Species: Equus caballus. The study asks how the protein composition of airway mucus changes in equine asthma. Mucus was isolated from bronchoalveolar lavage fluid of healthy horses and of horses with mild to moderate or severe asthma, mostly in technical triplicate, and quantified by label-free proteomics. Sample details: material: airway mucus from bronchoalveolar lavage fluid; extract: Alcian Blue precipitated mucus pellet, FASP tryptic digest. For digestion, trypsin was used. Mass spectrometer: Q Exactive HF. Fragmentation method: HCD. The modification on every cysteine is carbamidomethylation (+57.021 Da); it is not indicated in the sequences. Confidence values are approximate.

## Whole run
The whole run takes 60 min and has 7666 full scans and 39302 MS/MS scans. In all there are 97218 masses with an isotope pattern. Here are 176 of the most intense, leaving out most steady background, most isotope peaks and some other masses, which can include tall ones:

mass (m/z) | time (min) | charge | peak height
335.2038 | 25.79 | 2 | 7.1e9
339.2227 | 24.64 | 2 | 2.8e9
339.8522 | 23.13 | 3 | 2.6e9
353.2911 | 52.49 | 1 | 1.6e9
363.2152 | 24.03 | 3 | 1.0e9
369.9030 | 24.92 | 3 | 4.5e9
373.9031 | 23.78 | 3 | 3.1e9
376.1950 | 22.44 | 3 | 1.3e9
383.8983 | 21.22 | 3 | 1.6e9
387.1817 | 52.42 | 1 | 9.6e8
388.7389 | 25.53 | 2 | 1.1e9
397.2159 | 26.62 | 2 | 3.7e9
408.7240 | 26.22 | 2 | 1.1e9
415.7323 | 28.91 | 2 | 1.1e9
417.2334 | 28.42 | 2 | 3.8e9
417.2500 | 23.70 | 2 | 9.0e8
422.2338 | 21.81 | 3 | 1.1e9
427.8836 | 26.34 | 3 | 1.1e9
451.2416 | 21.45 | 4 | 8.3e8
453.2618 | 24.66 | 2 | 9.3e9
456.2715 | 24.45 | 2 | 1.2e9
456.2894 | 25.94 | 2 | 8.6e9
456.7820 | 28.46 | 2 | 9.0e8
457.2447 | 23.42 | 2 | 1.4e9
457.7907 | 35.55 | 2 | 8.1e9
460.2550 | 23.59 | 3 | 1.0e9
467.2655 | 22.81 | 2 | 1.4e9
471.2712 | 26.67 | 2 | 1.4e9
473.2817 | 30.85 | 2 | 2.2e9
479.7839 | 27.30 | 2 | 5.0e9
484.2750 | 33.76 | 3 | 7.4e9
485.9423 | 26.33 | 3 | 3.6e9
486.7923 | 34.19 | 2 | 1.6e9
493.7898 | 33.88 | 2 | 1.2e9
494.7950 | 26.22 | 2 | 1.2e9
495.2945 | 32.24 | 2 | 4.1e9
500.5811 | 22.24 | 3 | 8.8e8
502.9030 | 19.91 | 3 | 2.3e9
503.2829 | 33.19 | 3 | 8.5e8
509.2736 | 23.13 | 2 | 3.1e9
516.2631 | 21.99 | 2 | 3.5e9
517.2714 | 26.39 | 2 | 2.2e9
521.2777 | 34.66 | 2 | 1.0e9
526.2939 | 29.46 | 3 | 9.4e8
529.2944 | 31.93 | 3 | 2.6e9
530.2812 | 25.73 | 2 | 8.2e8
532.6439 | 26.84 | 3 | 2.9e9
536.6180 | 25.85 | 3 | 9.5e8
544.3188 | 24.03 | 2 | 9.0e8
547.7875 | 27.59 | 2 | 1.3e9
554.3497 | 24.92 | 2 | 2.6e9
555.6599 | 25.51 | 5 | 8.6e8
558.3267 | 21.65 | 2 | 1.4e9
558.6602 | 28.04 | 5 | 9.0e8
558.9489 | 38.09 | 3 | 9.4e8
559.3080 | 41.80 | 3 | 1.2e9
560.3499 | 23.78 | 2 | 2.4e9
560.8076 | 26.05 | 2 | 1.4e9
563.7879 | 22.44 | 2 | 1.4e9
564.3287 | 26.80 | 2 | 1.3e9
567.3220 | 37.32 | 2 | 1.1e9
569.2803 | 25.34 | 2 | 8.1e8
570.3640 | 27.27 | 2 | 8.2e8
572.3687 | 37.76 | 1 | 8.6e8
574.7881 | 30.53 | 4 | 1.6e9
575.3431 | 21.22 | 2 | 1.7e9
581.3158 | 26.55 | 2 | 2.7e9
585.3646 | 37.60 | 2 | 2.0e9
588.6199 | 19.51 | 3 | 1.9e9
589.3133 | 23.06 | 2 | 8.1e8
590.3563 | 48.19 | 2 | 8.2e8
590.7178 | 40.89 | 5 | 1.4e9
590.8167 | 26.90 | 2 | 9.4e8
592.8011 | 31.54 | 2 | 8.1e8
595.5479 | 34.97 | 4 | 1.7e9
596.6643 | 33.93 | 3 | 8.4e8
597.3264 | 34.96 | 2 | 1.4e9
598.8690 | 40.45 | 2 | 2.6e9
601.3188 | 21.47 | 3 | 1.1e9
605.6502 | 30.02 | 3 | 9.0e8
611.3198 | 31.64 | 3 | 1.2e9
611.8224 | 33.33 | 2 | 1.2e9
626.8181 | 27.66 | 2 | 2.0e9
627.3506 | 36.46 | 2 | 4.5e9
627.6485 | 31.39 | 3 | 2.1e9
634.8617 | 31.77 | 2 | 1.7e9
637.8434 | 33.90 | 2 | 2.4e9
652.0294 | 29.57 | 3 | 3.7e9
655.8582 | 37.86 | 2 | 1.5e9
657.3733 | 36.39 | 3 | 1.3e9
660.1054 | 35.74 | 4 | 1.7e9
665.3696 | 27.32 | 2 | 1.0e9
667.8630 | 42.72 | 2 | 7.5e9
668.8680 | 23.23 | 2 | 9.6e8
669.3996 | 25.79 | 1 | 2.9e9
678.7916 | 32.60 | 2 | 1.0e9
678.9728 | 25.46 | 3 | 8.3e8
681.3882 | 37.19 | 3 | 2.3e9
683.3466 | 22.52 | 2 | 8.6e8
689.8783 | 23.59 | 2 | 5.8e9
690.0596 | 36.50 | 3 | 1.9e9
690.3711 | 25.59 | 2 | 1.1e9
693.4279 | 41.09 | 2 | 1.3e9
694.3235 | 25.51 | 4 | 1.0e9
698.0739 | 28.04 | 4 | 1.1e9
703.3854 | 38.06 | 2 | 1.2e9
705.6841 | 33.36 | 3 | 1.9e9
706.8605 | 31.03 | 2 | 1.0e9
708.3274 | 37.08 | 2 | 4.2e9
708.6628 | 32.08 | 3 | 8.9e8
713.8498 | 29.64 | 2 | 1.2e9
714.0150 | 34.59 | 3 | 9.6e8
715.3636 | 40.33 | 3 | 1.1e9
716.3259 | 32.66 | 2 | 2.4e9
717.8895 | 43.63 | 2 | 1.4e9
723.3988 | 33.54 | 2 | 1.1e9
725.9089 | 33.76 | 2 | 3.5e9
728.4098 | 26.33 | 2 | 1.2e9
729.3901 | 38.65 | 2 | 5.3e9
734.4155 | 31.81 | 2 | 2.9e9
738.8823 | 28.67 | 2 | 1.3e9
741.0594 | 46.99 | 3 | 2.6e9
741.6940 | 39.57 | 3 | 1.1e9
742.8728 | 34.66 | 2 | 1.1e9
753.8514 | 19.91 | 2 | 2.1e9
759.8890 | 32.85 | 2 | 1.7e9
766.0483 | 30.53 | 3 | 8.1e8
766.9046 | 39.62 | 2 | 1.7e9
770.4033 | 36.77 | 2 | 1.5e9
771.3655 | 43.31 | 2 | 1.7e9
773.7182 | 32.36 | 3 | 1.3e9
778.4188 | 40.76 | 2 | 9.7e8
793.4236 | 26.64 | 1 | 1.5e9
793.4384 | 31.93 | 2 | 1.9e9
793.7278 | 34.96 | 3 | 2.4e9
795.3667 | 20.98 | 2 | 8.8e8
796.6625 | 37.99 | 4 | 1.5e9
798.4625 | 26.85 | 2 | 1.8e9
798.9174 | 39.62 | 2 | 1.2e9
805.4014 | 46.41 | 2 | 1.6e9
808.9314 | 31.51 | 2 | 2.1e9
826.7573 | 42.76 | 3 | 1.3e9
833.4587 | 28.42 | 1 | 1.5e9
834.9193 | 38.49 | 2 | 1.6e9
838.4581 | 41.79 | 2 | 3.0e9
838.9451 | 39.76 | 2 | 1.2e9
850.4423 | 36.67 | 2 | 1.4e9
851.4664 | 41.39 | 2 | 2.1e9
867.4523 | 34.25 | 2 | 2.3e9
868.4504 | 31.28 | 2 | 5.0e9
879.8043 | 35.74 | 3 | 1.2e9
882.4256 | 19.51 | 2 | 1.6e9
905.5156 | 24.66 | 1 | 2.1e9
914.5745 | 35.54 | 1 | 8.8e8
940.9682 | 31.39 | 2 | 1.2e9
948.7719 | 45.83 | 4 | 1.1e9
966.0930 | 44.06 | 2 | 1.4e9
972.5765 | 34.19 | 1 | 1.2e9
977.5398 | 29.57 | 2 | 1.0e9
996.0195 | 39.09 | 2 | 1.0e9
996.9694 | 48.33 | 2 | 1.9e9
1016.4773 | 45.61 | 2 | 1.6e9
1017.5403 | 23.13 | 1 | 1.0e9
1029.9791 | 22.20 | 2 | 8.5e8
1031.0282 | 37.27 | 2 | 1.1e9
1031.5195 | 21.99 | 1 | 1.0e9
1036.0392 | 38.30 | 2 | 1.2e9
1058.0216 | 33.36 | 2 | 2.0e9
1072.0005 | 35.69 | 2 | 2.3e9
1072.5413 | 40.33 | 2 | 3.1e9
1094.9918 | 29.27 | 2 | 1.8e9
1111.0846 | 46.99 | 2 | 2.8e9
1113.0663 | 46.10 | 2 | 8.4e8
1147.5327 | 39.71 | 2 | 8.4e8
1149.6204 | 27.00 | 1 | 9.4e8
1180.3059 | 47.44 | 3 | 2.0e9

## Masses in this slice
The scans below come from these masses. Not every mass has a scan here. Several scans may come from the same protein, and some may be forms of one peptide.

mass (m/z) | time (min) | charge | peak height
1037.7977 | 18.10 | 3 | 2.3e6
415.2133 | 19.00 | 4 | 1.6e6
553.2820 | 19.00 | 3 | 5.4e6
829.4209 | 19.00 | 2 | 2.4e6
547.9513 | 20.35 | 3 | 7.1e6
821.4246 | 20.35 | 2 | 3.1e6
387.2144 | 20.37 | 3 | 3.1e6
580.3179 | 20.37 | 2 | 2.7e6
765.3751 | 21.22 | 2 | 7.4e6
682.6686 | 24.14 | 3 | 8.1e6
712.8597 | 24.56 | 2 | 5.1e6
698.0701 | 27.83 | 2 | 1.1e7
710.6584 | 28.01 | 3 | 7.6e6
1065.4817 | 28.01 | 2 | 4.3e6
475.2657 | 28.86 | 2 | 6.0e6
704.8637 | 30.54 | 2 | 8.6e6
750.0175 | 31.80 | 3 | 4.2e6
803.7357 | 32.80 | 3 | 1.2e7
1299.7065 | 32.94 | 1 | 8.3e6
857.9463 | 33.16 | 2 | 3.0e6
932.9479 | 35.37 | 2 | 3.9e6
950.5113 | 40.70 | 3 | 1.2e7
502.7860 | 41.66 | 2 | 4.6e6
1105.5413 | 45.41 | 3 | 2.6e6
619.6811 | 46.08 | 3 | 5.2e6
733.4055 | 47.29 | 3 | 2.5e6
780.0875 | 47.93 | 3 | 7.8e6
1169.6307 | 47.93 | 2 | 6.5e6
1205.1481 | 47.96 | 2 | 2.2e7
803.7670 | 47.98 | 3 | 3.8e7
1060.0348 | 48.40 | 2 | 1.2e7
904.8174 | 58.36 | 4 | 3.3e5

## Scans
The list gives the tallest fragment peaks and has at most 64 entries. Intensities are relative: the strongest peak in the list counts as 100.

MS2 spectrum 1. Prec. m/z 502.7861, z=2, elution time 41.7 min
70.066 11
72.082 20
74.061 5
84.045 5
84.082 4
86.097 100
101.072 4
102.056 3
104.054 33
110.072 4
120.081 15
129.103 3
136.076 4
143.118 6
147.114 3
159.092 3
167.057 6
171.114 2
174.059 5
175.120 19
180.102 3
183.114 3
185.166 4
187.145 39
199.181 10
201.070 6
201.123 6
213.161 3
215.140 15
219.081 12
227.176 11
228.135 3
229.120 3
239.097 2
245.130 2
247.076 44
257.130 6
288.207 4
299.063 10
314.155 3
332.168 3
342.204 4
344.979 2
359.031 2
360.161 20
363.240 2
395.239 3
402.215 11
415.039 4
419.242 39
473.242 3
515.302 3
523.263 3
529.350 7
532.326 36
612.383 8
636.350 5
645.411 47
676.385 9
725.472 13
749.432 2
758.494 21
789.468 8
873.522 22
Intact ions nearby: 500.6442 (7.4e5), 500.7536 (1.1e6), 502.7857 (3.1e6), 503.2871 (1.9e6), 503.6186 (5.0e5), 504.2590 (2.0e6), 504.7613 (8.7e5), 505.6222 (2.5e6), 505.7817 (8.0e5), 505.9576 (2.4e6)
Rank 1: MDILLPFR
Conf.: near certain
Runners-up: none in contention
Identified fragments:
175.120,y(1)
419.242,y(3)
532.326,y(4)
645.411,y(5)
758.494,y(6)
873.522,y(7)
247.076,b(2)
360.161,b(3)
473.242,b(4)
402.215,y(3)-17
515.302,y(4)-17
219.081,a(2)
332.168,a(3)
199.181,internal IL-28
201.123,internal DI-28
227.176,internal IL
229.120,internal DI
245.130,internal PF
342.204,internal DIL
70.066,Imm-P
86.097,Imm-L/I
104.054,Imm-M
120.081,Imm-F

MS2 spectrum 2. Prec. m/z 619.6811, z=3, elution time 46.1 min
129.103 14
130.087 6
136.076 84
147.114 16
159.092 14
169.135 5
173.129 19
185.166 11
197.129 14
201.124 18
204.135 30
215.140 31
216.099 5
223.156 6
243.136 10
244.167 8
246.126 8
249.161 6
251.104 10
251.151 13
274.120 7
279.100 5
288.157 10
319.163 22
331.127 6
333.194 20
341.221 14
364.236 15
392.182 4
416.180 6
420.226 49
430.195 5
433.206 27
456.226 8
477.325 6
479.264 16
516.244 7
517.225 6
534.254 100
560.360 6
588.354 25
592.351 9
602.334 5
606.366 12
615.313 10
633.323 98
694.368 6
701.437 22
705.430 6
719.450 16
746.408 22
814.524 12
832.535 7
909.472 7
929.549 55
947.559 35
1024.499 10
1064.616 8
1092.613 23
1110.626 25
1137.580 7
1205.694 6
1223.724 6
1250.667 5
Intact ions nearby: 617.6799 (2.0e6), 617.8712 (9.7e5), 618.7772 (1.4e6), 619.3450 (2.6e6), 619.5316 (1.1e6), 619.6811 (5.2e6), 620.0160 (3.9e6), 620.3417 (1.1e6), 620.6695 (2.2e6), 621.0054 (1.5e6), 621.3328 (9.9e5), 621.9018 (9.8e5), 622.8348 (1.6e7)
Rank 1: ELLLHLIDYLVTNDGK via the M+1 peak
Conf.: near certain
Runners-up: none in contention
Identified fragments:
147.114,y(1)
204.135,y(2)
319.163,y(3)
433.206,y(4)
534.254,y(5)
633.323,y(6)
746.408,y(7)
909.472,y(8)
1024.499,y(9)
1137.580,y(10)
1250.667,y(11)
694.368,y(12)^2
243.136,b(2)
606.366,b(5)
719.450,b(6)
832.535,b(7)
947.559,b(8)
1110.626,b(9)
129.103,y(1)-18
130.087,y(1)-17
416.180,y(4)-17
516.244,y(5)-18
517.225,y(5)-17
615.313,y(6)-18
588.354,b(5)-18
701.437,b(6)-18
814.524,b(7)-18
929.549,b(8)-18
1092.613,b(9)-18
1205.694,b(10)-18
215.140,a(2)
173.129,internal VT-28
201.124,internal VT
216.099,internal TN
223.156,internal LH-28
251.104,internal DY-28
251.151,internal LH
279.100,internal DY
331.127,internal TND
364.236,internal LLH
392.182,internal IDY
430.195,internal VTND
477.325,internal LLLH
479.264,internal HLID
136.076,Imm-Y

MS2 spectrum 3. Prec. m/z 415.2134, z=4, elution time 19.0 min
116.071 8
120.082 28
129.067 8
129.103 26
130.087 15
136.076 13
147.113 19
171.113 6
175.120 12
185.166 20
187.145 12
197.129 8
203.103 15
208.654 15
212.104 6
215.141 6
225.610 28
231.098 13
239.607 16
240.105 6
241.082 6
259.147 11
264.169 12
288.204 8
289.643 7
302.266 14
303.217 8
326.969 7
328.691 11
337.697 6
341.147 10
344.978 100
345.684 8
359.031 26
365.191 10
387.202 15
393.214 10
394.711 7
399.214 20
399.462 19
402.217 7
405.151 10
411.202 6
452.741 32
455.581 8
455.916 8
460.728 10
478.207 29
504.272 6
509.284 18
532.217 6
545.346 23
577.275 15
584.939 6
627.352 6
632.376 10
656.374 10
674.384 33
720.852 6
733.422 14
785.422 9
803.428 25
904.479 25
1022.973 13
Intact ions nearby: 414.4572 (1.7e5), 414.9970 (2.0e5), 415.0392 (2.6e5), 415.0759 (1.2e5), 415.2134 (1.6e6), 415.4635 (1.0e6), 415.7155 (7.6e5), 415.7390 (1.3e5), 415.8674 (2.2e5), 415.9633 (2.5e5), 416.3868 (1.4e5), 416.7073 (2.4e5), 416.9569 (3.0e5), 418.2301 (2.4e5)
Rank 1: M(ox)GAEHVITEEELRK
Conf.: near certain
Runners-up: none in contention
Identified fragments:
147.113,y(1)
303.217,y(2)
208.654,y(3)^2
545.346,y(4)
674.384,y(5)
337.697,y(5)^2
803.428,y(6)
402.217,y(6)^2
904.479,y(7)
452.741,y(7)^2
509.284,y(8)^2
627.352,y(10)^2
504.272,y(13)^3
405.151,b(4)
129.103,y(1)-18
130.087,y(1)-17
264.169,y(4)-18^2
656.374,y(5)-18
328.691,y(5)-18^2
785.422,y(6)-18
393.214,y(6)-18^2
212.104,b(3)-64
341.147,b(4)-64
478.207,b(5)-64
577.275,b(6)-64
399.214,precursor-64^4
399.462,precursor-64^4 M+1

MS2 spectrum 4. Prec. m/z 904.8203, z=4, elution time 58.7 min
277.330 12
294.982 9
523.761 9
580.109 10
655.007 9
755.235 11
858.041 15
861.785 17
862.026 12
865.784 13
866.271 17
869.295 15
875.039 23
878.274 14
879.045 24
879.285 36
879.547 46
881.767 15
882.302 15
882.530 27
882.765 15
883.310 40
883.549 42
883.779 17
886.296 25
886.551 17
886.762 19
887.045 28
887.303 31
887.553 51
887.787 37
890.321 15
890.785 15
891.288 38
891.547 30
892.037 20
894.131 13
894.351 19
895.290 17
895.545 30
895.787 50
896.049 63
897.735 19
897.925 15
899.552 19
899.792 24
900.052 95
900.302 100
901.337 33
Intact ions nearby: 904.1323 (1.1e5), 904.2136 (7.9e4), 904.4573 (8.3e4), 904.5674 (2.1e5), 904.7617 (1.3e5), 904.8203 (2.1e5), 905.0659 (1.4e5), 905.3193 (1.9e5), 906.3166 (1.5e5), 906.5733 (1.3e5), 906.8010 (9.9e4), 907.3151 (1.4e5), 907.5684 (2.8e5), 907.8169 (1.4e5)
Rank 1: no reliable match

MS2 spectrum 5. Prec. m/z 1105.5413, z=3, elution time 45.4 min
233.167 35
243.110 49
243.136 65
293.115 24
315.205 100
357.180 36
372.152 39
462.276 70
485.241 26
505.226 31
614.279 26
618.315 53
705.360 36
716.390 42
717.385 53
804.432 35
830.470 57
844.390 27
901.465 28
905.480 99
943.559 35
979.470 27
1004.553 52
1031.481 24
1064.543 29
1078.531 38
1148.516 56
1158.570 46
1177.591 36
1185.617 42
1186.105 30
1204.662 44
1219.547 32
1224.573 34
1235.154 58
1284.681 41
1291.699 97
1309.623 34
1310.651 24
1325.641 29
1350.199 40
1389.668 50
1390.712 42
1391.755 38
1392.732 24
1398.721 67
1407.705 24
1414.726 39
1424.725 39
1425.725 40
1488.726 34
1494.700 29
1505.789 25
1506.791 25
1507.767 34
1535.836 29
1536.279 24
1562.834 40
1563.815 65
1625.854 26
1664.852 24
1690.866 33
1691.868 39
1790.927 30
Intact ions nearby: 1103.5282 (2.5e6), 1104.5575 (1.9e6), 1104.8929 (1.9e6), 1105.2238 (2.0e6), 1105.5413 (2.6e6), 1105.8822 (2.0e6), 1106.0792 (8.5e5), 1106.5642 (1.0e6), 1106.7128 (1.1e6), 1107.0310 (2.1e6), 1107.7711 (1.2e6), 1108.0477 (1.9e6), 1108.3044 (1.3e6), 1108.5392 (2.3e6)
Rank 1: FINDYGTHYITSGSMGGIYEYILVLDNEK via the M+2 peak
Conf.: very likely
Runners-up: none in contention
Identified fragments:
505.226,y(4)
618.315,y(5)
717.385,y(6)
830.470,y(7)
943.559,y(8)
1398.721,y(11)
1625.854,y(14)
1224.573,b(10)
1325.641,b(11)
844.390,b(15)^2
804.432,y(14)-18^2
233.167,a(2)

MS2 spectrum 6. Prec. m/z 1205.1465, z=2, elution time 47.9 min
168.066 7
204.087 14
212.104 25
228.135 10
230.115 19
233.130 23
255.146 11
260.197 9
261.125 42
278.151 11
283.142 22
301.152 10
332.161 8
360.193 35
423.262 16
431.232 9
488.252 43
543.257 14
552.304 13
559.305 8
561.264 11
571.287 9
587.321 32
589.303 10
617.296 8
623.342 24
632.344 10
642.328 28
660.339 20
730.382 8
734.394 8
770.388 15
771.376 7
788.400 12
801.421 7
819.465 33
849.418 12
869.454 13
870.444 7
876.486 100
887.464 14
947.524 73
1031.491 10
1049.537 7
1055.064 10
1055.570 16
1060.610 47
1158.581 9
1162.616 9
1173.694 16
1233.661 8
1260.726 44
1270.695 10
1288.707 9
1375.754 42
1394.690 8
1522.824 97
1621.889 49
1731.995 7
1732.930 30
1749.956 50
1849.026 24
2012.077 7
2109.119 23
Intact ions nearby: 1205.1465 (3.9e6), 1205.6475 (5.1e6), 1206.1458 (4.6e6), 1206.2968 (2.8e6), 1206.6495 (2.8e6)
Rank 1: AGTAPYVQVFDSLLAGPVAEYLK
Conf.: near certain
Runners-up: none in contention
Identified fragments:
260.197,y(2)
423.262,y(3)
552.304,y(4)
623.342,y(5)
819.465,y(7)
876.486,y(8)
947.524,y(9)
1060.610,y(10)
1173.694,y(11)
1260.726,y(12)
1375.754,y(13)
1522.824,y(14)
1621.889,y(15)
1749.956,y(16)
1849.026,y(17)
2012.077,y(18)
2109.119,y(19)
1055.064,y(19)^2
230.115,b(3)
301.152,b(4)
561.264,b(6)
660.339,b(7)
788.400,b(8)
887.464,b(9)
1732.930,y(16)-17
212.104,b(3)-18
283.142,b(4)-18
543.257,b(6)-18
642.328,b(7)-18
770.388,b(8)-18
771.376,b(8)-17
869.454,b(9)-18
870.444,b(9)-17
632.344,a(7)
228.135,internal VQ
233.130,internal PY-28
261.125,internal PY
332.161,internal APY
360.193,internal PYV
431.232,internal APYV
488.252,internal PYVQ
587.321,internal PYVQV
734.394,internal PYVQVF
1055.570,y(19)^2 M+1

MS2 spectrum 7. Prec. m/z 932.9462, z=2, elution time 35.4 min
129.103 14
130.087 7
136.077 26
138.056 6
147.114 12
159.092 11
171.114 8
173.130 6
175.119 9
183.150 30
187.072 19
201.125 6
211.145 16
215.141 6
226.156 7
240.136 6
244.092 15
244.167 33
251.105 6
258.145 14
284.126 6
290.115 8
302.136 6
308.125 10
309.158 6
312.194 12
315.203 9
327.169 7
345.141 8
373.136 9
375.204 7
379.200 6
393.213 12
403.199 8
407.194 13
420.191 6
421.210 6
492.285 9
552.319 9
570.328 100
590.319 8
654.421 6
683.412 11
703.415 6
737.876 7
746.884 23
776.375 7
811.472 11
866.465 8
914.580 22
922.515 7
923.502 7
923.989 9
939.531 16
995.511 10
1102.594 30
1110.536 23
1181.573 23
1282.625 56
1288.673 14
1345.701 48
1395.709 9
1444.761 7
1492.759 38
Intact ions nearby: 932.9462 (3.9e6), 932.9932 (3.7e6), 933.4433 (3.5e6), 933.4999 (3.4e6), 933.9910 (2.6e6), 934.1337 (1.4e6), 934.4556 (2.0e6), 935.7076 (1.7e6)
Rank 1: ADGEPITADEYLENSLK
Conf.: near certain
Runners-up: none in contention
Identified fragments:
147.114,y(1)
590.319,y(5)
866.465,y(7)
995.511,y(8)
1110.536,y(9)
1181.573,y(10)
1282.625,y(11)
1395.709,y(12)
1492.759,y(13)
746.884,y(13)^2
187.072,b(2)
244.092,b(3)
373.136,b(4)
129.103,y(1)-18
130.087,y(1)-17
737.876,y(13)-18^2
345.141,a(4)
284.126,internal GEP
312.194,internal PIT
136.077,Imm-Y

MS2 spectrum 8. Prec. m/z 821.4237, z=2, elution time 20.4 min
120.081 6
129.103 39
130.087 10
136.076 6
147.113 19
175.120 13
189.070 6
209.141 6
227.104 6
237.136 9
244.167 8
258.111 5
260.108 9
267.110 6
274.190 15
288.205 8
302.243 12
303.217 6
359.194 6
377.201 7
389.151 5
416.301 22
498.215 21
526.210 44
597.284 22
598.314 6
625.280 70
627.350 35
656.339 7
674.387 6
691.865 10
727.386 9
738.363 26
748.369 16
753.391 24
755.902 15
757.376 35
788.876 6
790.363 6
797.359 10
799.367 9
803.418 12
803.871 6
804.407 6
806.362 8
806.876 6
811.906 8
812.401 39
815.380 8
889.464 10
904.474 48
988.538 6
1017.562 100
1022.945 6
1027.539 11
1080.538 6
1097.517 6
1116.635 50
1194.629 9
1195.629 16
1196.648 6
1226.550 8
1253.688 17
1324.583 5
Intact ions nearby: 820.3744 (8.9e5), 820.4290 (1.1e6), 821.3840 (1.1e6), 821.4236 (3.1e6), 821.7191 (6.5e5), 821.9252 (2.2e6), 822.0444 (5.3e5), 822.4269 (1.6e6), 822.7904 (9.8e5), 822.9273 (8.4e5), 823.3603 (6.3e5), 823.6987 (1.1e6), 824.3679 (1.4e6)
Compared with scan 3, this peptide measures about 15.99 Da lighter. Shared peaks include scan 3's y(1), y(2), y(5), y(6), y(7) and y(10)^2. Shifted by that mass: that scan's b(4) to 389.151.
Rank 1: MGAEHVITEEELRK
Conf.: near certain
Runners-up: none in contention
Identified fragments:
147.113,y(1)
303.217,y(2)
416.301,y(3)
674.387,y(5)
803.418,y(6)
904.474,y(7)
1017.562,y(8)
1116.635,y(9)
1253.688,y(10)
627.350,y(10)^2
691.865,y(11)^2
727.386,y(12)^2
755.902,y(13)^2
189.070,b(2)
260.108,b(3)
389.151,b(4)
526.210,b(5)
625.280,b(6)
738.363,b(7)
1226.550,b(11)
748.369,b(13)^2
129.103,y(1)-18
130.087,y(1)-17
498.215,a(5)
597.284,a(6)
209.141,internal HV-28
237.136,internal HV
258.111,internal GAE
267.110,internal EH

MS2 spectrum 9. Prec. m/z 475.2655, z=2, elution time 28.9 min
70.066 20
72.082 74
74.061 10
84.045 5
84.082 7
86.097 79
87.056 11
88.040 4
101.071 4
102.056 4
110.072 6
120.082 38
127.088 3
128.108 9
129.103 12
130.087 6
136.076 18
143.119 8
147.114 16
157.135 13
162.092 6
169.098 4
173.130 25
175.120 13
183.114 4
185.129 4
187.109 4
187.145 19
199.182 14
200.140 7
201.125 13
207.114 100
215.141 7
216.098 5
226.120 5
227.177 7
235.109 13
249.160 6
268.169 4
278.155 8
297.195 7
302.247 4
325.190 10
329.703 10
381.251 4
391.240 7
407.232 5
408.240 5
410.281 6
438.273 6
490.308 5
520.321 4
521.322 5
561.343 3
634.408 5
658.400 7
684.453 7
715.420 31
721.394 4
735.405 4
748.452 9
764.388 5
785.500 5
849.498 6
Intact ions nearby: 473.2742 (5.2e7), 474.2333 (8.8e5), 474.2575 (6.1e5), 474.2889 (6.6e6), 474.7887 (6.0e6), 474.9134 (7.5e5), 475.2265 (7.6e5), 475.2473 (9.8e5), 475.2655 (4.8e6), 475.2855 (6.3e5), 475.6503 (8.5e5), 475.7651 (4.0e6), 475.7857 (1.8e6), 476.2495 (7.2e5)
Rank 1: SFGPAVIMK
Conf.: near certain
Runners-up: none in contention
Identified fragments:
147.114,y(1)
278.155,y(2)
391.240,y(3)
490.308,y(4)
561.343,y(5)
658.400,y(6)
329.703,y(6)^2
715.420,y(7)
235.109,b(2)
129.103,y(1)-18
130.087,y(1)-17
207.114,a(2)
169.098,internal PA
226.120,internal GPA
268.169,internal PAV
325.190,internal GPAV
381.251,internal PAVI
70.066,Imm-P
72.082,Imm-V
84.082,Imm-K-17
86.097,Imm-L/I
120.082,Imm-F

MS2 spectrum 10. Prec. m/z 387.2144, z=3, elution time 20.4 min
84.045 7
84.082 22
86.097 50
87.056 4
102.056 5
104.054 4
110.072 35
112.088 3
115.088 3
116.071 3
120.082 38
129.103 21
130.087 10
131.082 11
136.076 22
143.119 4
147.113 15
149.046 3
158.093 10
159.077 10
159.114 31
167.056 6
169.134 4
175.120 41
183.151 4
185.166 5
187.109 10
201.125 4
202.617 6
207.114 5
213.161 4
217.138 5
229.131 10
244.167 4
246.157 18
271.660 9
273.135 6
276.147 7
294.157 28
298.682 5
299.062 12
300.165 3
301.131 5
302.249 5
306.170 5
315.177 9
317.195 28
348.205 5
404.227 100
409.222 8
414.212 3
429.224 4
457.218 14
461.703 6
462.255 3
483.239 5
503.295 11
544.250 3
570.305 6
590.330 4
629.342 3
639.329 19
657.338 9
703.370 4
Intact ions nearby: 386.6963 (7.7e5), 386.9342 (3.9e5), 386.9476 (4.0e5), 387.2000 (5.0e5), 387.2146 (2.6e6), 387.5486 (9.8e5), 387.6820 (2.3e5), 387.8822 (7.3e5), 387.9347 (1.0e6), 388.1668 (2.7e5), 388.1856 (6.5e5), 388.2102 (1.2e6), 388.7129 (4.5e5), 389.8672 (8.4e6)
Rank 1: GVHYISVSAAR
Conf.: near certain
Runners-up: none in contention
Identified fragments:
175.120,y(1)
246.157,y(2)
317.195,y(3)
404.227,y(4)
202.617,y(4)^2
503.295,y(5)
590.330,y(6)
294.157,b(3)
457.218,b(4)
570.305,b(5)
657.338,b(6)
158.093,y(1)-17
229.131,y(2)-17
300.165,y(3)-17
276.147,b(3)-18
639.329,b(6)-18
129.103,a(2)
429.224,a(4)
629.342,a(6)
131.082,internal SA-28
159.077,internal SA
159.114,internal SV-28
187.109,internal SV
201.125,internal IS
273.135,internal HY-28
301.131,internal HY
414.212,internal HYI
86.097,Imm-L/I
110.072,Imm-H
112.088,Imm-R-17
136.076,Imm-Y

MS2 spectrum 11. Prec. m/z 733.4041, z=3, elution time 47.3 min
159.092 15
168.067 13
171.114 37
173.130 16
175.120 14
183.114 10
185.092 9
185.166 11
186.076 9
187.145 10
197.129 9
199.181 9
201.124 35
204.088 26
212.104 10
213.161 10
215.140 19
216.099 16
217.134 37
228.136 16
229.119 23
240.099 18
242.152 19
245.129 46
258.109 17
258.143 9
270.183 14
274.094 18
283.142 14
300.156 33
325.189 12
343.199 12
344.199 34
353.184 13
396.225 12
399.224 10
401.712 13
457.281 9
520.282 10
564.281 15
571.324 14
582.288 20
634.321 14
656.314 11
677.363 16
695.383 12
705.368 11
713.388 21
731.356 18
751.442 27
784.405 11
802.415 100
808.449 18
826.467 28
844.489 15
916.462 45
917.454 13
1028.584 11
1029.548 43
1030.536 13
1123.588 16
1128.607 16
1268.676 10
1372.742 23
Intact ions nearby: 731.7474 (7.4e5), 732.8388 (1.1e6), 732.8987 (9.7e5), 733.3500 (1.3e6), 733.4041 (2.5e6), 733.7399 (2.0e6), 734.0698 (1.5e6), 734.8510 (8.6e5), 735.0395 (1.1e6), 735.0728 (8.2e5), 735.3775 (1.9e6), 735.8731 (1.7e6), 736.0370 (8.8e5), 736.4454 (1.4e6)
Rank 1: EQLQTLIPFVLNPANLMEK
Conf.: near certain
Runners-up: none in contention
Identified fragments:
520.282,y(4)
634.321,y(5)
705.368,y(6)
353.184,y(6)^2
802.415,y(7)
401.712,y(7)^2
916.462,y(8)
1029.548,y(9)
1128.607,y(10)
1372.742,y(12)
258.109,b(2)
713.388,b(6)
826.467,b(7)
258.143,y(2)-18
784.405,y(7)-18
240.099,b(2)-18
582.288,b(5)-18
695.383,b(6)-18
808.449,b(7)-18
343.199,a(3)
283.142,internal NPA
325.189,internal LNP
344.199,internal PFV
396.225,internal LNPA
457.281,internal IPFV
571.324,internal PFVLN
656.314,internal PANLME

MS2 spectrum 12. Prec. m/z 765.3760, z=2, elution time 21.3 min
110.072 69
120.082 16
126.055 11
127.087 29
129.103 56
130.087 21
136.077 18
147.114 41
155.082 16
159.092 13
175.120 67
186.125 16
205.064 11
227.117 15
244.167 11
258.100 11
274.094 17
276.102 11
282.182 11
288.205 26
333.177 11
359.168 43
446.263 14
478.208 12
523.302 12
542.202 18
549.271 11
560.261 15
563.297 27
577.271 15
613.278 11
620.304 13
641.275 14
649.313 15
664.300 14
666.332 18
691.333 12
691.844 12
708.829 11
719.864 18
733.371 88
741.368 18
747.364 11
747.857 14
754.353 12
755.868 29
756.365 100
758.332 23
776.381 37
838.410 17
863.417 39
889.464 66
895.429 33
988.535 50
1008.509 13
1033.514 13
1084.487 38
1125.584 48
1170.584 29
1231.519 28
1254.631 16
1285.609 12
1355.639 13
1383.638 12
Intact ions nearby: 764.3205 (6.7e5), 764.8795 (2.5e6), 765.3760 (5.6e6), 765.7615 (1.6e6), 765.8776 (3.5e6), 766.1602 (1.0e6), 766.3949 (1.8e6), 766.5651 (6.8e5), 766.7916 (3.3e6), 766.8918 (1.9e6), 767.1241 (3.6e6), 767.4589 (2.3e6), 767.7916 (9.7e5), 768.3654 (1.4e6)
Rank 1: M(ox)GAEHVITEEELR
Conf.: very likely
Runners-up: none in contention
Identified fragments:
175.120,y(1)
288.205,y(2)
776.381,y(6)
889.464,y(7)
988.535,y(8)
1125.584,y(9)
563.297,y(9)^2
1254.631,y(10)
691.844,y(12)^2
205.064,b(2)
276.102,b(3)
542.202,b(5)
641.275,b(6)
754.353,b(7)
1355.639,b(12)
478.208,b(5)-64
577.271,b(6)-64
613.278,a(6)
733.371,precursor-64^2
756.365,precursor-18^2
110.072,Imm-H

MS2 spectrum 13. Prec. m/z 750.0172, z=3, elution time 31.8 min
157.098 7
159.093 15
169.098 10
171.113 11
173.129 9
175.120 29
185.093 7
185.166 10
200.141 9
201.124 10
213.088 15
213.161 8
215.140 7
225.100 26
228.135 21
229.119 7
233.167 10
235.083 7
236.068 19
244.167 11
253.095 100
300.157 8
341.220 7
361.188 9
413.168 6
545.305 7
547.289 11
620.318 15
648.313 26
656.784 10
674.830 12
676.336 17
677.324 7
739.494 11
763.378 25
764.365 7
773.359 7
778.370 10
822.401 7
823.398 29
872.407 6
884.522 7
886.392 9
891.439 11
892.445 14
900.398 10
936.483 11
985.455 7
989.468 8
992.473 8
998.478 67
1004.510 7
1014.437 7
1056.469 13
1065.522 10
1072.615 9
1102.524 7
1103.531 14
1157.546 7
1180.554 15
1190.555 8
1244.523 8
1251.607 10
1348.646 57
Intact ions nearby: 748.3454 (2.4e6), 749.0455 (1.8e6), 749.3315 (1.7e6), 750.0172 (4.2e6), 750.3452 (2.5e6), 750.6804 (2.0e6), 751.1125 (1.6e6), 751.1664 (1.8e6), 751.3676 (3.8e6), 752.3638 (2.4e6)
Rank 1: DHPDLQGHPADEIFESIGDR
Conf.: near certain
Runners-up: none in contention
Identified fragments:
175.120,y(1)
547.289,y(5)
676.336,y(6)
823.398,y(7)
936.483,y(8)
1065.522,y(9)
1180.554,y(10)
1251.607,y(11)
1348.646,y(12)
674.830,y(12)^2
892.445,y(16)^2
998.478,y(18)^2
253.095,b(2)
900.398,b(8)
656.784,b(12)^2
989.468,y(18)-18^2
235.083,b(2)-18
886.392,b(16)-17^2
225.100,a(2)
872.407,a(8)
169.098,internal PA
171.113,internal IG
173.129,internal SI-28
185.093,internal PD-28
201.124,internal SI
213.088,internal PD
229.119,internal DL
413.168,internal PADE
648.313,internal PDLQGH

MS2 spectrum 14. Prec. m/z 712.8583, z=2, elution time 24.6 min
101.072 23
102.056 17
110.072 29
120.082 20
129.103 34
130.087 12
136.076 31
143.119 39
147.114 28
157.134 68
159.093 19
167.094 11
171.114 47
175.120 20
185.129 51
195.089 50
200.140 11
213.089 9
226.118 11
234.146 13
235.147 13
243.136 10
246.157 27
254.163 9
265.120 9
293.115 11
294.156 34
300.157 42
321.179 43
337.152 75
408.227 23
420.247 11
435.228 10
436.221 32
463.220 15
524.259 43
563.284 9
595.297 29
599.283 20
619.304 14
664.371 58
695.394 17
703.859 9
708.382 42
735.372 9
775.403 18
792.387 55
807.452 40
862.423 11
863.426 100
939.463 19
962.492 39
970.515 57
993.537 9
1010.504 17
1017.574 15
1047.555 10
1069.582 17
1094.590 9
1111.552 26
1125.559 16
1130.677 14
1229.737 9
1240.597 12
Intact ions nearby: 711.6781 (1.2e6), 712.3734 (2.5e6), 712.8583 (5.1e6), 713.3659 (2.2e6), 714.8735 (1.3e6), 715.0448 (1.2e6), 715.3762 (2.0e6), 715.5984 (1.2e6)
Rank 1: ALETAM(ox)QPFVSSK
Conf.: very likely
Runners-up: none in contention
Identified fragments:
147.114,y(1)
234.146,y(2)
321.179,y(3)
420.247,y(4)
664.371,y(6)
939.463,y(8)
1010.504,y(9)
1111.552,y(10)
1240.597,y(11)
185.129,b(2)
129.103,y(1)-18
130.087,y(1)-17
775.403,y(7)-17
1047.555,y(10)-64
157.134,a(2)
703.859,precursor-18^2
101.072,Imm-Q
102.056,Imm-E
120.082,Imm-F

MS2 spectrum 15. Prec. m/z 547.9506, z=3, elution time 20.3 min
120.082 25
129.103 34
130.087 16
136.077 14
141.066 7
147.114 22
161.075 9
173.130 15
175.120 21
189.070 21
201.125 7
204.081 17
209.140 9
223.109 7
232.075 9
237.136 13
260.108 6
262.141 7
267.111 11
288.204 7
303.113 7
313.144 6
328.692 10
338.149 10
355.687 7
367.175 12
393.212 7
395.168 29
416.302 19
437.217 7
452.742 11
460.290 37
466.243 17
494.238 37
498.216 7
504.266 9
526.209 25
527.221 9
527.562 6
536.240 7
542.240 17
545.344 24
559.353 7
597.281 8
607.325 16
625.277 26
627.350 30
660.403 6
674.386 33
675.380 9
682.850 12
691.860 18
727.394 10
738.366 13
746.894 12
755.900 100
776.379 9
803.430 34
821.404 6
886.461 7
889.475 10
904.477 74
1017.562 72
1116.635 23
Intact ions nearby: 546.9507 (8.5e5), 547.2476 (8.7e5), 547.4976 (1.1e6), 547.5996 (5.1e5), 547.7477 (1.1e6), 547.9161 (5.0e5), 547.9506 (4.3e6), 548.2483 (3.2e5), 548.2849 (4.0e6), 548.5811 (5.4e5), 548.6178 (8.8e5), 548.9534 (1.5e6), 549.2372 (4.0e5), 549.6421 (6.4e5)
The same neutral mass as scan 8, in a different charge state and at about the same time. Shared peaks include that scan's y(5), y(6), y(7), y(8), y(9), y(10)^2, y(12)^2 and y(13)^2.
Rank 1: MGAEHVITEEELRK
Conf.: near certain
Runners-up: none in contention
Identified fragments:
147.114,y(1)
416.302,y(3)
545.344,y(4)
674.386,y(5)
803.430,y(6)
904.477,y(7)
452.742,y(7)^2
1017.562,y(8)
1116.635,y(9)
627.350,y(10)^2
727.394,y(12)^2
755.900,y(13)^2
504.266,y(13)^3
189.070,b(2)
260.108,b(3)
526.209,b(5)
625.277,b(6)
313.144,b(6)^2
738.366,b(7)
129.103,y(1)-18
130.087,y(1)-17
328.692,y(5)-18^2
393.212,y(6)-18^2
886.461,y(7)-18
746.894,y(13)-18^2
821.404,b(8)-18
161.075,a(2)
498.216,a(5)
597.281,a(6)
209.140,internal HV-28
237.136,internal HV
267.111,internal EH
338.149,internal AEH
395.168,internal GAEH
437.217,internal AEHV

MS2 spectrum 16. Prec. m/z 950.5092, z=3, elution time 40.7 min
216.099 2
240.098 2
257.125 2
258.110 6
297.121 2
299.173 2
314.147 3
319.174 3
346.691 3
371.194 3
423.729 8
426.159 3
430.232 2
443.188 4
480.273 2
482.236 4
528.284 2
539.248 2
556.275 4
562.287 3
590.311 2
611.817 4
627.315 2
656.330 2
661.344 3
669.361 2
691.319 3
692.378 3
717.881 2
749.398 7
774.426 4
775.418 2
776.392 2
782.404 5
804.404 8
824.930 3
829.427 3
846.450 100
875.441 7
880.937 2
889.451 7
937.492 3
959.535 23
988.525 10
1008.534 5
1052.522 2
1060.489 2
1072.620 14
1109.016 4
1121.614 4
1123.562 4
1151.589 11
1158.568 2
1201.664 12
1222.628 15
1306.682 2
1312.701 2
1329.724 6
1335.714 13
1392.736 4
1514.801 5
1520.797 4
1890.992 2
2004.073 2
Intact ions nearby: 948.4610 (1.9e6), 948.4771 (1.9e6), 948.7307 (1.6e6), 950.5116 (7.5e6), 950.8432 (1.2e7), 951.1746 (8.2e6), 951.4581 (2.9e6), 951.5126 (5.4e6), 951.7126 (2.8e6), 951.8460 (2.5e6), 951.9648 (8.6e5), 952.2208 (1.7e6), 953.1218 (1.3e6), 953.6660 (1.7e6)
Rank 1: VDPNQHIALYAIGQQEIIPGPLYSGR
Conf.: near certain
Runners-up: none in contention
Identified fragments:
319.174,y(3)
482.236,y(4)
692.378,y(6)
346.691,y(6)^2
749.398,y(7)
846.450,y(8)
423.729,y(8)^2
959.535,y(9)
480.273,y(9)^2
1072.620,y(10)
1201.664,y(11)
1329.724,y(12)
1514.801,y(14)
691.319,b(6)
804.404,b(7)
875.441,b(8)
988.525,b(9)
1151.589,b(10)
1222.628,b(11)
611.817,b(11)^2
1335.714,b(12)
1392.736,b(13)
1520.797,b(14)
824.930,b(15)^2
889.451,b(16)^2
1890.992,b(17)
2004.073,b(18)
829.427,y(8)-17
1312.701,y(12)-17
880.937,b(16)-17^2
240.098,internal QE-18
257.125,internal QQ
258.110,internal QE
299.173,internal IGQ
314.147,internal GQQ
371.194,internal QEI
443.188,internal GQQE
528.284,internal PGPLY
590.311,internal PNQHI
661.344,internal PNQHIA

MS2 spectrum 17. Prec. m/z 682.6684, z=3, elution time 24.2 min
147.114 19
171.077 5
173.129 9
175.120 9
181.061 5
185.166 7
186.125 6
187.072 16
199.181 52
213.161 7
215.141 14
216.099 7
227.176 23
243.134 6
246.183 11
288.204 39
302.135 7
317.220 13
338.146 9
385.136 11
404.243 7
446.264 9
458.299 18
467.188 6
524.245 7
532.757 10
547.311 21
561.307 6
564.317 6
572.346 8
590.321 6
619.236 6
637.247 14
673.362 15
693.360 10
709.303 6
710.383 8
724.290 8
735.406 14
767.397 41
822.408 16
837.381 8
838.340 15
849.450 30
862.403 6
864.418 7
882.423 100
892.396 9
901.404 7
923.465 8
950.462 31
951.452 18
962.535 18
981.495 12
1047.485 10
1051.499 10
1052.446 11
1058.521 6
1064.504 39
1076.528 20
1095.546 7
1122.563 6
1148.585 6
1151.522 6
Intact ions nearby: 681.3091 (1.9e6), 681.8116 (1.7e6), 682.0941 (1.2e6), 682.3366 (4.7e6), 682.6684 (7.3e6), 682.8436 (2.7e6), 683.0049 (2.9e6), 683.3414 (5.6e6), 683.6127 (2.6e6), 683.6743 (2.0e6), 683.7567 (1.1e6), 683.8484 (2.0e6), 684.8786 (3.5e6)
Rank 1: LLEAHEEQNVDGYTEAVK via the M+1 peak
Conf.: near certain
Runners-up: none in contention
Identified fragments:
147.114,y(1)
246.183,y(2)
317.220,y(3)
446.264,y(4)
547.311,y(5)
767.397,y(7)
882.423,y(8)
981.495,y(9)
1095.546,y(10)
227.176,b(2)
564.317,b(5)
693.360,b(6)
822.408,b(7)
950.462,b(8)
1064.504,b(9)
532.757,b(9)^2
864.418,y(8)-18
901.404,y(16)-17^2
1047.485,b(9)-17
524.245,b(9)-17^2
199.181,a(2)
215.141,internal LE-28
243.134,internal LE
302.135,internal TEA
338.146,internal EAH
467.188,internal EAHE

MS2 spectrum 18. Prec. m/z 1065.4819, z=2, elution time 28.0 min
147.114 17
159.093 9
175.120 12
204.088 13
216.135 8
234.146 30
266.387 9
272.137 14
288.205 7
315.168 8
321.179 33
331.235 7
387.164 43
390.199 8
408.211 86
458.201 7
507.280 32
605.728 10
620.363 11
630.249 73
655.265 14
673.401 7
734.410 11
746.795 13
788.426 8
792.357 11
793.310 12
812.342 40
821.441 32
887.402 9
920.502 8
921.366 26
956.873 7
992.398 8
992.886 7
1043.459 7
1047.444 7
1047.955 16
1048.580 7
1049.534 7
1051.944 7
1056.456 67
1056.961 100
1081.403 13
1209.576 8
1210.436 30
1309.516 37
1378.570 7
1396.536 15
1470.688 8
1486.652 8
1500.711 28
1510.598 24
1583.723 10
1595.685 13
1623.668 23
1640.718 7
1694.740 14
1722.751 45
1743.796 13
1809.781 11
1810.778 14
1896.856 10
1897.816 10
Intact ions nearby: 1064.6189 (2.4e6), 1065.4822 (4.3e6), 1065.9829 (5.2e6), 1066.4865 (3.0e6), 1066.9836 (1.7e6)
Rank 1: RDDAGDYQCEVSNLVSSSK
Conf.: near certain
Runners-up: none in contention
Identified fragments:
147.114,y(1)
234.146,y(2)
321.179,y(3)
408.211,y(4)
507.280,y(5)
620.363,y(6)
734.410,y(7)
821.441,y(8)
920.502,y(9)
1209.576,y(11)
1500.711,y(13)
1743.796,y(16)
272.137,b(2)
387.164,b(3)
458.201,b(4)
630.249,b(6)
793.310,b(7)
921.366,b(8)
1081.403,b(9)
1210.436,b(10)
605.728,b(10)^2
1309.516,b(11)
655.265,b(11)^2
1396.536,b(12)
1510.598,b(13)
1623.668,b(14)
812.342,b(14)^2
1722.751,b(15)
1809.781,b(16)
216.135,y(2)-18
390.199,y(4)-18
746.795,b(13)-18^2
1595.685,a(14)
1694.740,a(15)
1056.961,precursor-17^2
315.168,internal SNL
1810.778,b(16) M+1

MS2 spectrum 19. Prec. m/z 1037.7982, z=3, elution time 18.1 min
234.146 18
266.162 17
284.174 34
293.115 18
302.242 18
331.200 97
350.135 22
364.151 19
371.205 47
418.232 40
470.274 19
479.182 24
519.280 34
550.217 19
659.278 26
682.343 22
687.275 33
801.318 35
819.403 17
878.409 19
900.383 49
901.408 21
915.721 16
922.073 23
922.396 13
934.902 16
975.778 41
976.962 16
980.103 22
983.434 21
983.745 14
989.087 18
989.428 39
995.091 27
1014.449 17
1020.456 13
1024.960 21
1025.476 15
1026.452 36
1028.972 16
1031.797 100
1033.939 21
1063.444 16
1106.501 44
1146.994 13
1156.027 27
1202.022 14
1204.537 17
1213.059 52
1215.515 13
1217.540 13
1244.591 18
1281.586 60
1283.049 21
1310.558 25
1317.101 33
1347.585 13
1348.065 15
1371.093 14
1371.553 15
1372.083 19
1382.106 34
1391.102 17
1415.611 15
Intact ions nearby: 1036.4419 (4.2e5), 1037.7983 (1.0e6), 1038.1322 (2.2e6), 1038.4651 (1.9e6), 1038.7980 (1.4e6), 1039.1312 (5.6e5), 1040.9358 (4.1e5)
Rank 1: no reliable match

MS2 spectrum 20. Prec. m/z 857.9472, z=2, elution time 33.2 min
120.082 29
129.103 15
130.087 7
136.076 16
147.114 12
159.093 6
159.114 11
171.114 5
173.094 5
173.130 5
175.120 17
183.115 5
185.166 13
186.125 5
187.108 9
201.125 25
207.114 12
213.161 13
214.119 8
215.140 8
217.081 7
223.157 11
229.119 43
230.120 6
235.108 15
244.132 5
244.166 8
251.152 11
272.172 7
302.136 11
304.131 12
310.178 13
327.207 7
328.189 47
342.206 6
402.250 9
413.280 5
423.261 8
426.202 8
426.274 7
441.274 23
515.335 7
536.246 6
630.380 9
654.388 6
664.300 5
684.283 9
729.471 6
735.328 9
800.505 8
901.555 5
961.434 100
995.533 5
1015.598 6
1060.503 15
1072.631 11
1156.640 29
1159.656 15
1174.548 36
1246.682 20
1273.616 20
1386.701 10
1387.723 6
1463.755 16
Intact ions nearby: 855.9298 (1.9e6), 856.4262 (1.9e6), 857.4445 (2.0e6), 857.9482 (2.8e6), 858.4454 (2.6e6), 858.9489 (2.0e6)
Rank 1: EVVLVNVPEAQEEMK via the M+1 peak
Conf.: near certain
Runners-up: none in contention
Identified fragments:
147.114,y(1)
536.246,y(4)
664.300,y(5)
961.434,y(8)
1060.503,y(9)
1174.548,y(10)
1273.616,y(11)
1386.701,y(12)
229.119,b(2)
328.189,b(3)
441.274,b(4)
654.388,b(6)
129.103,y(1)-18
130.087,y(1)-17
310.178,b(3)-18
423.261,b(4)-18
201.125,a(2)
413.280,a(4)
185.166,internal VL-28
186.125,internal VN-28
213.161,internal VL
214.119,internal VN
327.207,internal LVN
426.202,internal PEAQ
426.274,internal VLVN
684.283,internal PEAQEE

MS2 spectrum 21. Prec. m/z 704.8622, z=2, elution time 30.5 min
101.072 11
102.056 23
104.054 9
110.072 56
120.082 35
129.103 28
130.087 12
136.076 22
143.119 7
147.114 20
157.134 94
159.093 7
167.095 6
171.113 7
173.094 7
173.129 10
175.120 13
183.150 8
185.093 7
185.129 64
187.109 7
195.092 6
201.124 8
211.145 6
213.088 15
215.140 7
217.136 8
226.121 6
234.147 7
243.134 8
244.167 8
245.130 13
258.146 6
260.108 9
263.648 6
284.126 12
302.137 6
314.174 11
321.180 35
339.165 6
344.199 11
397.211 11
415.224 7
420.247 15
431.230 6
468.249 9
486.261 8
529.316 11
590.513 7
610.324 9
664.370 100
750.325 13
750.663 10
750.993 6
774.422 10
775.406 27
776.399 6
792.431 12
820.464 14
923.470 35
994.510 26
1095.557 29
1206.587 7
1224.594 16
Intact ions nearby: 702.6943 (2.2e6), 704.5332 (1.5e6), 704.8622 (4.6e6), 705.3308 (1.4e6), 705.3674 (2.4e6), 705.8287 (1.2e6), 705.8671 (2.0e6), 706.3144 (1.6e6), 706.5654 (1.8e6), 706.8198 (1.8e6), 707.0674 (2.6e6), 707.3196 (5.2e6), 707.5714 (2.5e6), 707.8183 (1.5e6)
Relative to scan 14, this peptide measures about 15.99 Da lighter. The peaks in common include that scan's b(2), y(1), y(2), y(3), y(4) and y(6). Moved by the same mass: scan 14's y(8) to 923.470, y(9) to 994.510, y(10) to 1095.557, y(11) to 1224.594.
Rank 1: ALETAMQPFVSSK
Conf.: near certain
Runners-up: none in contention
Identified fragments:
147.114,y(1)
234.147,y(2)
321.180,y(3)
420.247,y(4)
664.370,y(6)
792.431,y(7)
923.470,y(8)
994.510,y(9)
1095.557,y(10)
1224.594,y(11)
185.129,b(2)
314.174,b(3)
415.224,b(4)
486.261,b(5)
129.103,y(1)-18
130.087,y(1)-17
774.422,y(7)-18
775.406,y(7)-17
1206.587,y(11)-18
397.211,b(4)-18
468.249,b(5)-18
157.134,a(2)
173.094,internal TA
187.109,internal VS
215.140,internal LE-28
217.136,internal PF-28
226.121,internal QP
243.134,internal LE
245.130,internal PF
260.108,internal MQ
284.126,internal ETA-18
302.137,internal ETA
344.199,internal PFV
431.230,internal PFVS
101.072,Imm-Q
102.056,Imm-E
104.054,Imm-M
120.082,Imm-F

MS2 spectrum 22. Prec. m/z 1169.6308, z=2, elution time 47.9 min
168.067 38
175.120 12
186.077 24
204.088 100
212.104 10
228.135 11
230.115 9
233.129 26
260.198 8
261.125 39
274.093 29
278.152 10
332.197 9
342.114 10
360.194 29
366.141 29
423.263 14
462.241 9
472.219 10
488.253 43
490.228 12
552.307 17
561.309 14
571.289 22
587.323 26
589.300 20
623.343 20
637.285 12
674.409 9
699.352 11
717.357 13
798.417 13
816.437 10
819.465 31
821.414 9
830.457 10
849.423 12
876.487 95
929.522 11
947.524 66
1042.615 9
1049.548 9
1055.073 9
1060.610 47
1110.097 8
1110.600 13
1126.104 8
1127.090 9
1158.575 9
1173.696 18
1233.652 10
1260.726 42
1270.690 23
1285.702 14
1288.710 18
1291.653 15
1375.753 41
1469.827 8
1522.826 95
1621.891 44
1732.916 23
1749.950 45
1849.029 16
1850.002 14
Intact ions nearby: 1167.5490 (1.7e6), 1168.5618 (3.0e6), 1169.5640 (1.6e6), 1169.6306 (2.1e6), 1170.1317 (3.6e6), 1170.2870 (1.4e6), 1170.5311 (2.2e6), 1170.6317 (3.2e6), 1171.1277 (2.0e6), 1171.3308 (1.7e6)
Compared with scan 6, the neutral mass is about 71.03 Da lighter. Shared peaks include that scan's y(11), y(12), y(13), y(14), y(15), y(16), y(17) and y(19)^2. Moved by the same mass: scan 6's b(4) to 230.115 (b(3) here), b(6) to 490.228 (b(5) here), b(7) to 589.300 (b(6) here), b(8) to 717.357 (b(7) here).
Rank 1: GTAPYVQVFDSLLAGPVAEYLK
Conf.: near certain
Runners-up: none in contention
Identified fragments:
260.198,y(2)
423.263,y(3)
552.307,y(4)
623.343,y(5)
819.465,y(7)
876.487,y(8)
947.524,y(9)
1060.610,y(10)
1173.696,y(11)
1260.726,y(12)
1375.753,y(13)
1522.826,y(14)
1621.891,y(15)
1749.950,y(16)
1849.029,y(17)
1055.073,y(19)^2
230.115,b(3)
490.228,b(5)
589.300,b(6)
717.357,b(7)
929.522,y(9)-18
1732.916,y(16)-17
212.104,b(3)-18
472.219,b(5)-18
571.289,b(6)-18
699.352,b(7)-18
798.417,b(8)-18
561.309,a(6)
228.135,internal VQ
233.129,internal PY-28
261.125,internal PY
360.194,internal PYV
488.253,internal PYVQ
587.323,internal PYVQV

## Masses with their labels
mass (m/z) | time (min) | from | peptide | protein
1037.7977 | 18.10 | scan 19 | unknown | -
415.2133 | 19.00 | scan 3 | M(ox)GAEHVITEEELRK | MECR
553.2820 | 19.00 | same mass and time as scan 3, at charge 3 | M(ox)GAEHVITEEELRK | MECR
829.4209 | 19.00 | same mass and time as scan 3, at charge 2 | M(ox)GAEHVITEEELRK | MECR
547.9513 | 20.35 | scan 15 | MGAEHVITEEELRK | MECR
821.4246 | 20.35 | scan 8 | MGAEHVITEEELRK | MECR
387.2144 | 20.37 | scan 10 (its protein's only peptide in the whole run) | GVHYISVSAAR | DAG1 (rests on one peptide)
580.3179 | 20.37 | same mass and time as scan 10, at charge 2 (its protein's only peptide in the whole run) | GVHYISVSAAR | DAG1 (rests on one peptide)
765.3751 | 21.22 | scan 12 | M(ox)GAEHVITEEELR | MECR
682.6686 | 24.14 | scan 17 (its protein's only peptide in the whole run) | LLEAHEEQNVDGYTEAVK via the M+1 peak | NAPA (rests on one peptide)
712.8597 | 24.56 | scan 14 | ALETAM(ox)QPFVSSK | MECR
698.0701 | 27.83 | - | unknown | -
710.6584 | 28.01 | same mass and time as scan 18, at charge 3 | RDDAGDYQCEVSNLVSSSK | Ig-like domain-containing protein (F6T1X0)
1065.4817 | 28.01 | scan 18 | RDDAGDYQCEVSNLVSSSK | Ig-like domain-containing protein (F6T1X0)
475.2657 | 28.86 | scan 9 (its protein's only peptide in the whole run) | SFGPAVIMK | AQP5 (rests on one peptide)
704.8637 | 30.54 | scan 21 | ALETAMQPFVSSK | MECR
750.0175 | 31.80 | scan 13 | DHPDLQGHPADEIFESIGDR | LMAN1
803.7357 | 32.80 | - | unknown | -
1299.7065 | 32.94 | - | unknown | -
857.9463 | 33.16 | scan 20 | EVVLVNVPEAQEEMK via the M+1 peak | EPRS1
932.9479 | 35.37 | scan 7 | ADGEPITADEYLENSLK | Guanylate binding protein 1 (A0A5F5PZ45)
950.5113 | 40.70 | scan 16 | VDPNQHIALYAIGQQEIIPGPLYSGR | Ig-like domain-containing protein (F6T1X0)
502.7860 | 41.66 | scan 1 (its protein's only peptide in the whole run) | MDILLPFR | CPM (rests on one peptide)
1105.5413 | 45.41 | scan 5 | FINDYGTHYITSGSMGGIYEYILVLDNEK via the M+2 peak | C8A
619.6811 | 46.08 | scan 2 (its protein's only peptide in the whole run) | ELLLHLIDYLVTNDGK via the M+1 peak | CPM (rests on one peptide)
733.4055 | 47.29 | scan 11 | EQLQTLIPFVLNPANLMEK | ATL3
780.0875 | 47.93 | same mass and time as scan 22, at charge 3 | GTAPYVQVFDSLLAGPVAEYLK | Adenylyl cyclase-associated protein (A0A9L0R5P4)
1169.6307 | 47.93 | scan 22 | GTAPYVQVFDSLLAGPVAEYLK | Adenylyl cyclase-associated protein (A0A9L0R5P4)
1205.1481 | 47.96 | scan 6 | AGTAPYVQVFDSLLAGPVAEYLK | Adenylyl cyclase-associated protein (A0A9L0R5P4)
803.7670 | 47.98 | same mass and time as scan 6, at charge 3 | AGTAPYVQVFDSLLAGPVAEYLK | Adenylyl cyclase-associated protein (A0A9L0R5P4)
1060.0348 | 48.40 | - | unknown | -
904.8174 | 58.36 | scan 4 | unknown | -

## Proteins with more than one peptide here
- Scans 1 and 2: 2 peptides of Carboxypeptidase M (CPM, A0A9L0SRA6). These scans cover residues 126-141 and 425-432 of its 478 residues.
- Scans 3, 8, 12, 14, 15 and 21: 3 peptides of Enoyl-[acyl-carrier-protein] reductase, mitochondrial (MECR, A0A3Q2L0Z7). These scans cover residues 155-168 and 280-292 of its 298 residues.
- Scans 6 and 22: 2 peptides of Adenylyl cyclase-associated protein (A0A9L0R5P4). These scans cover residues 55-77 of its 492 residues.
- Scans 16 and 18: 2 peptides of Ig-like domain-containing protein (LOC100069277, F6T1X0). These scans cover residues 73-98 and 385-403 of its 450 residues.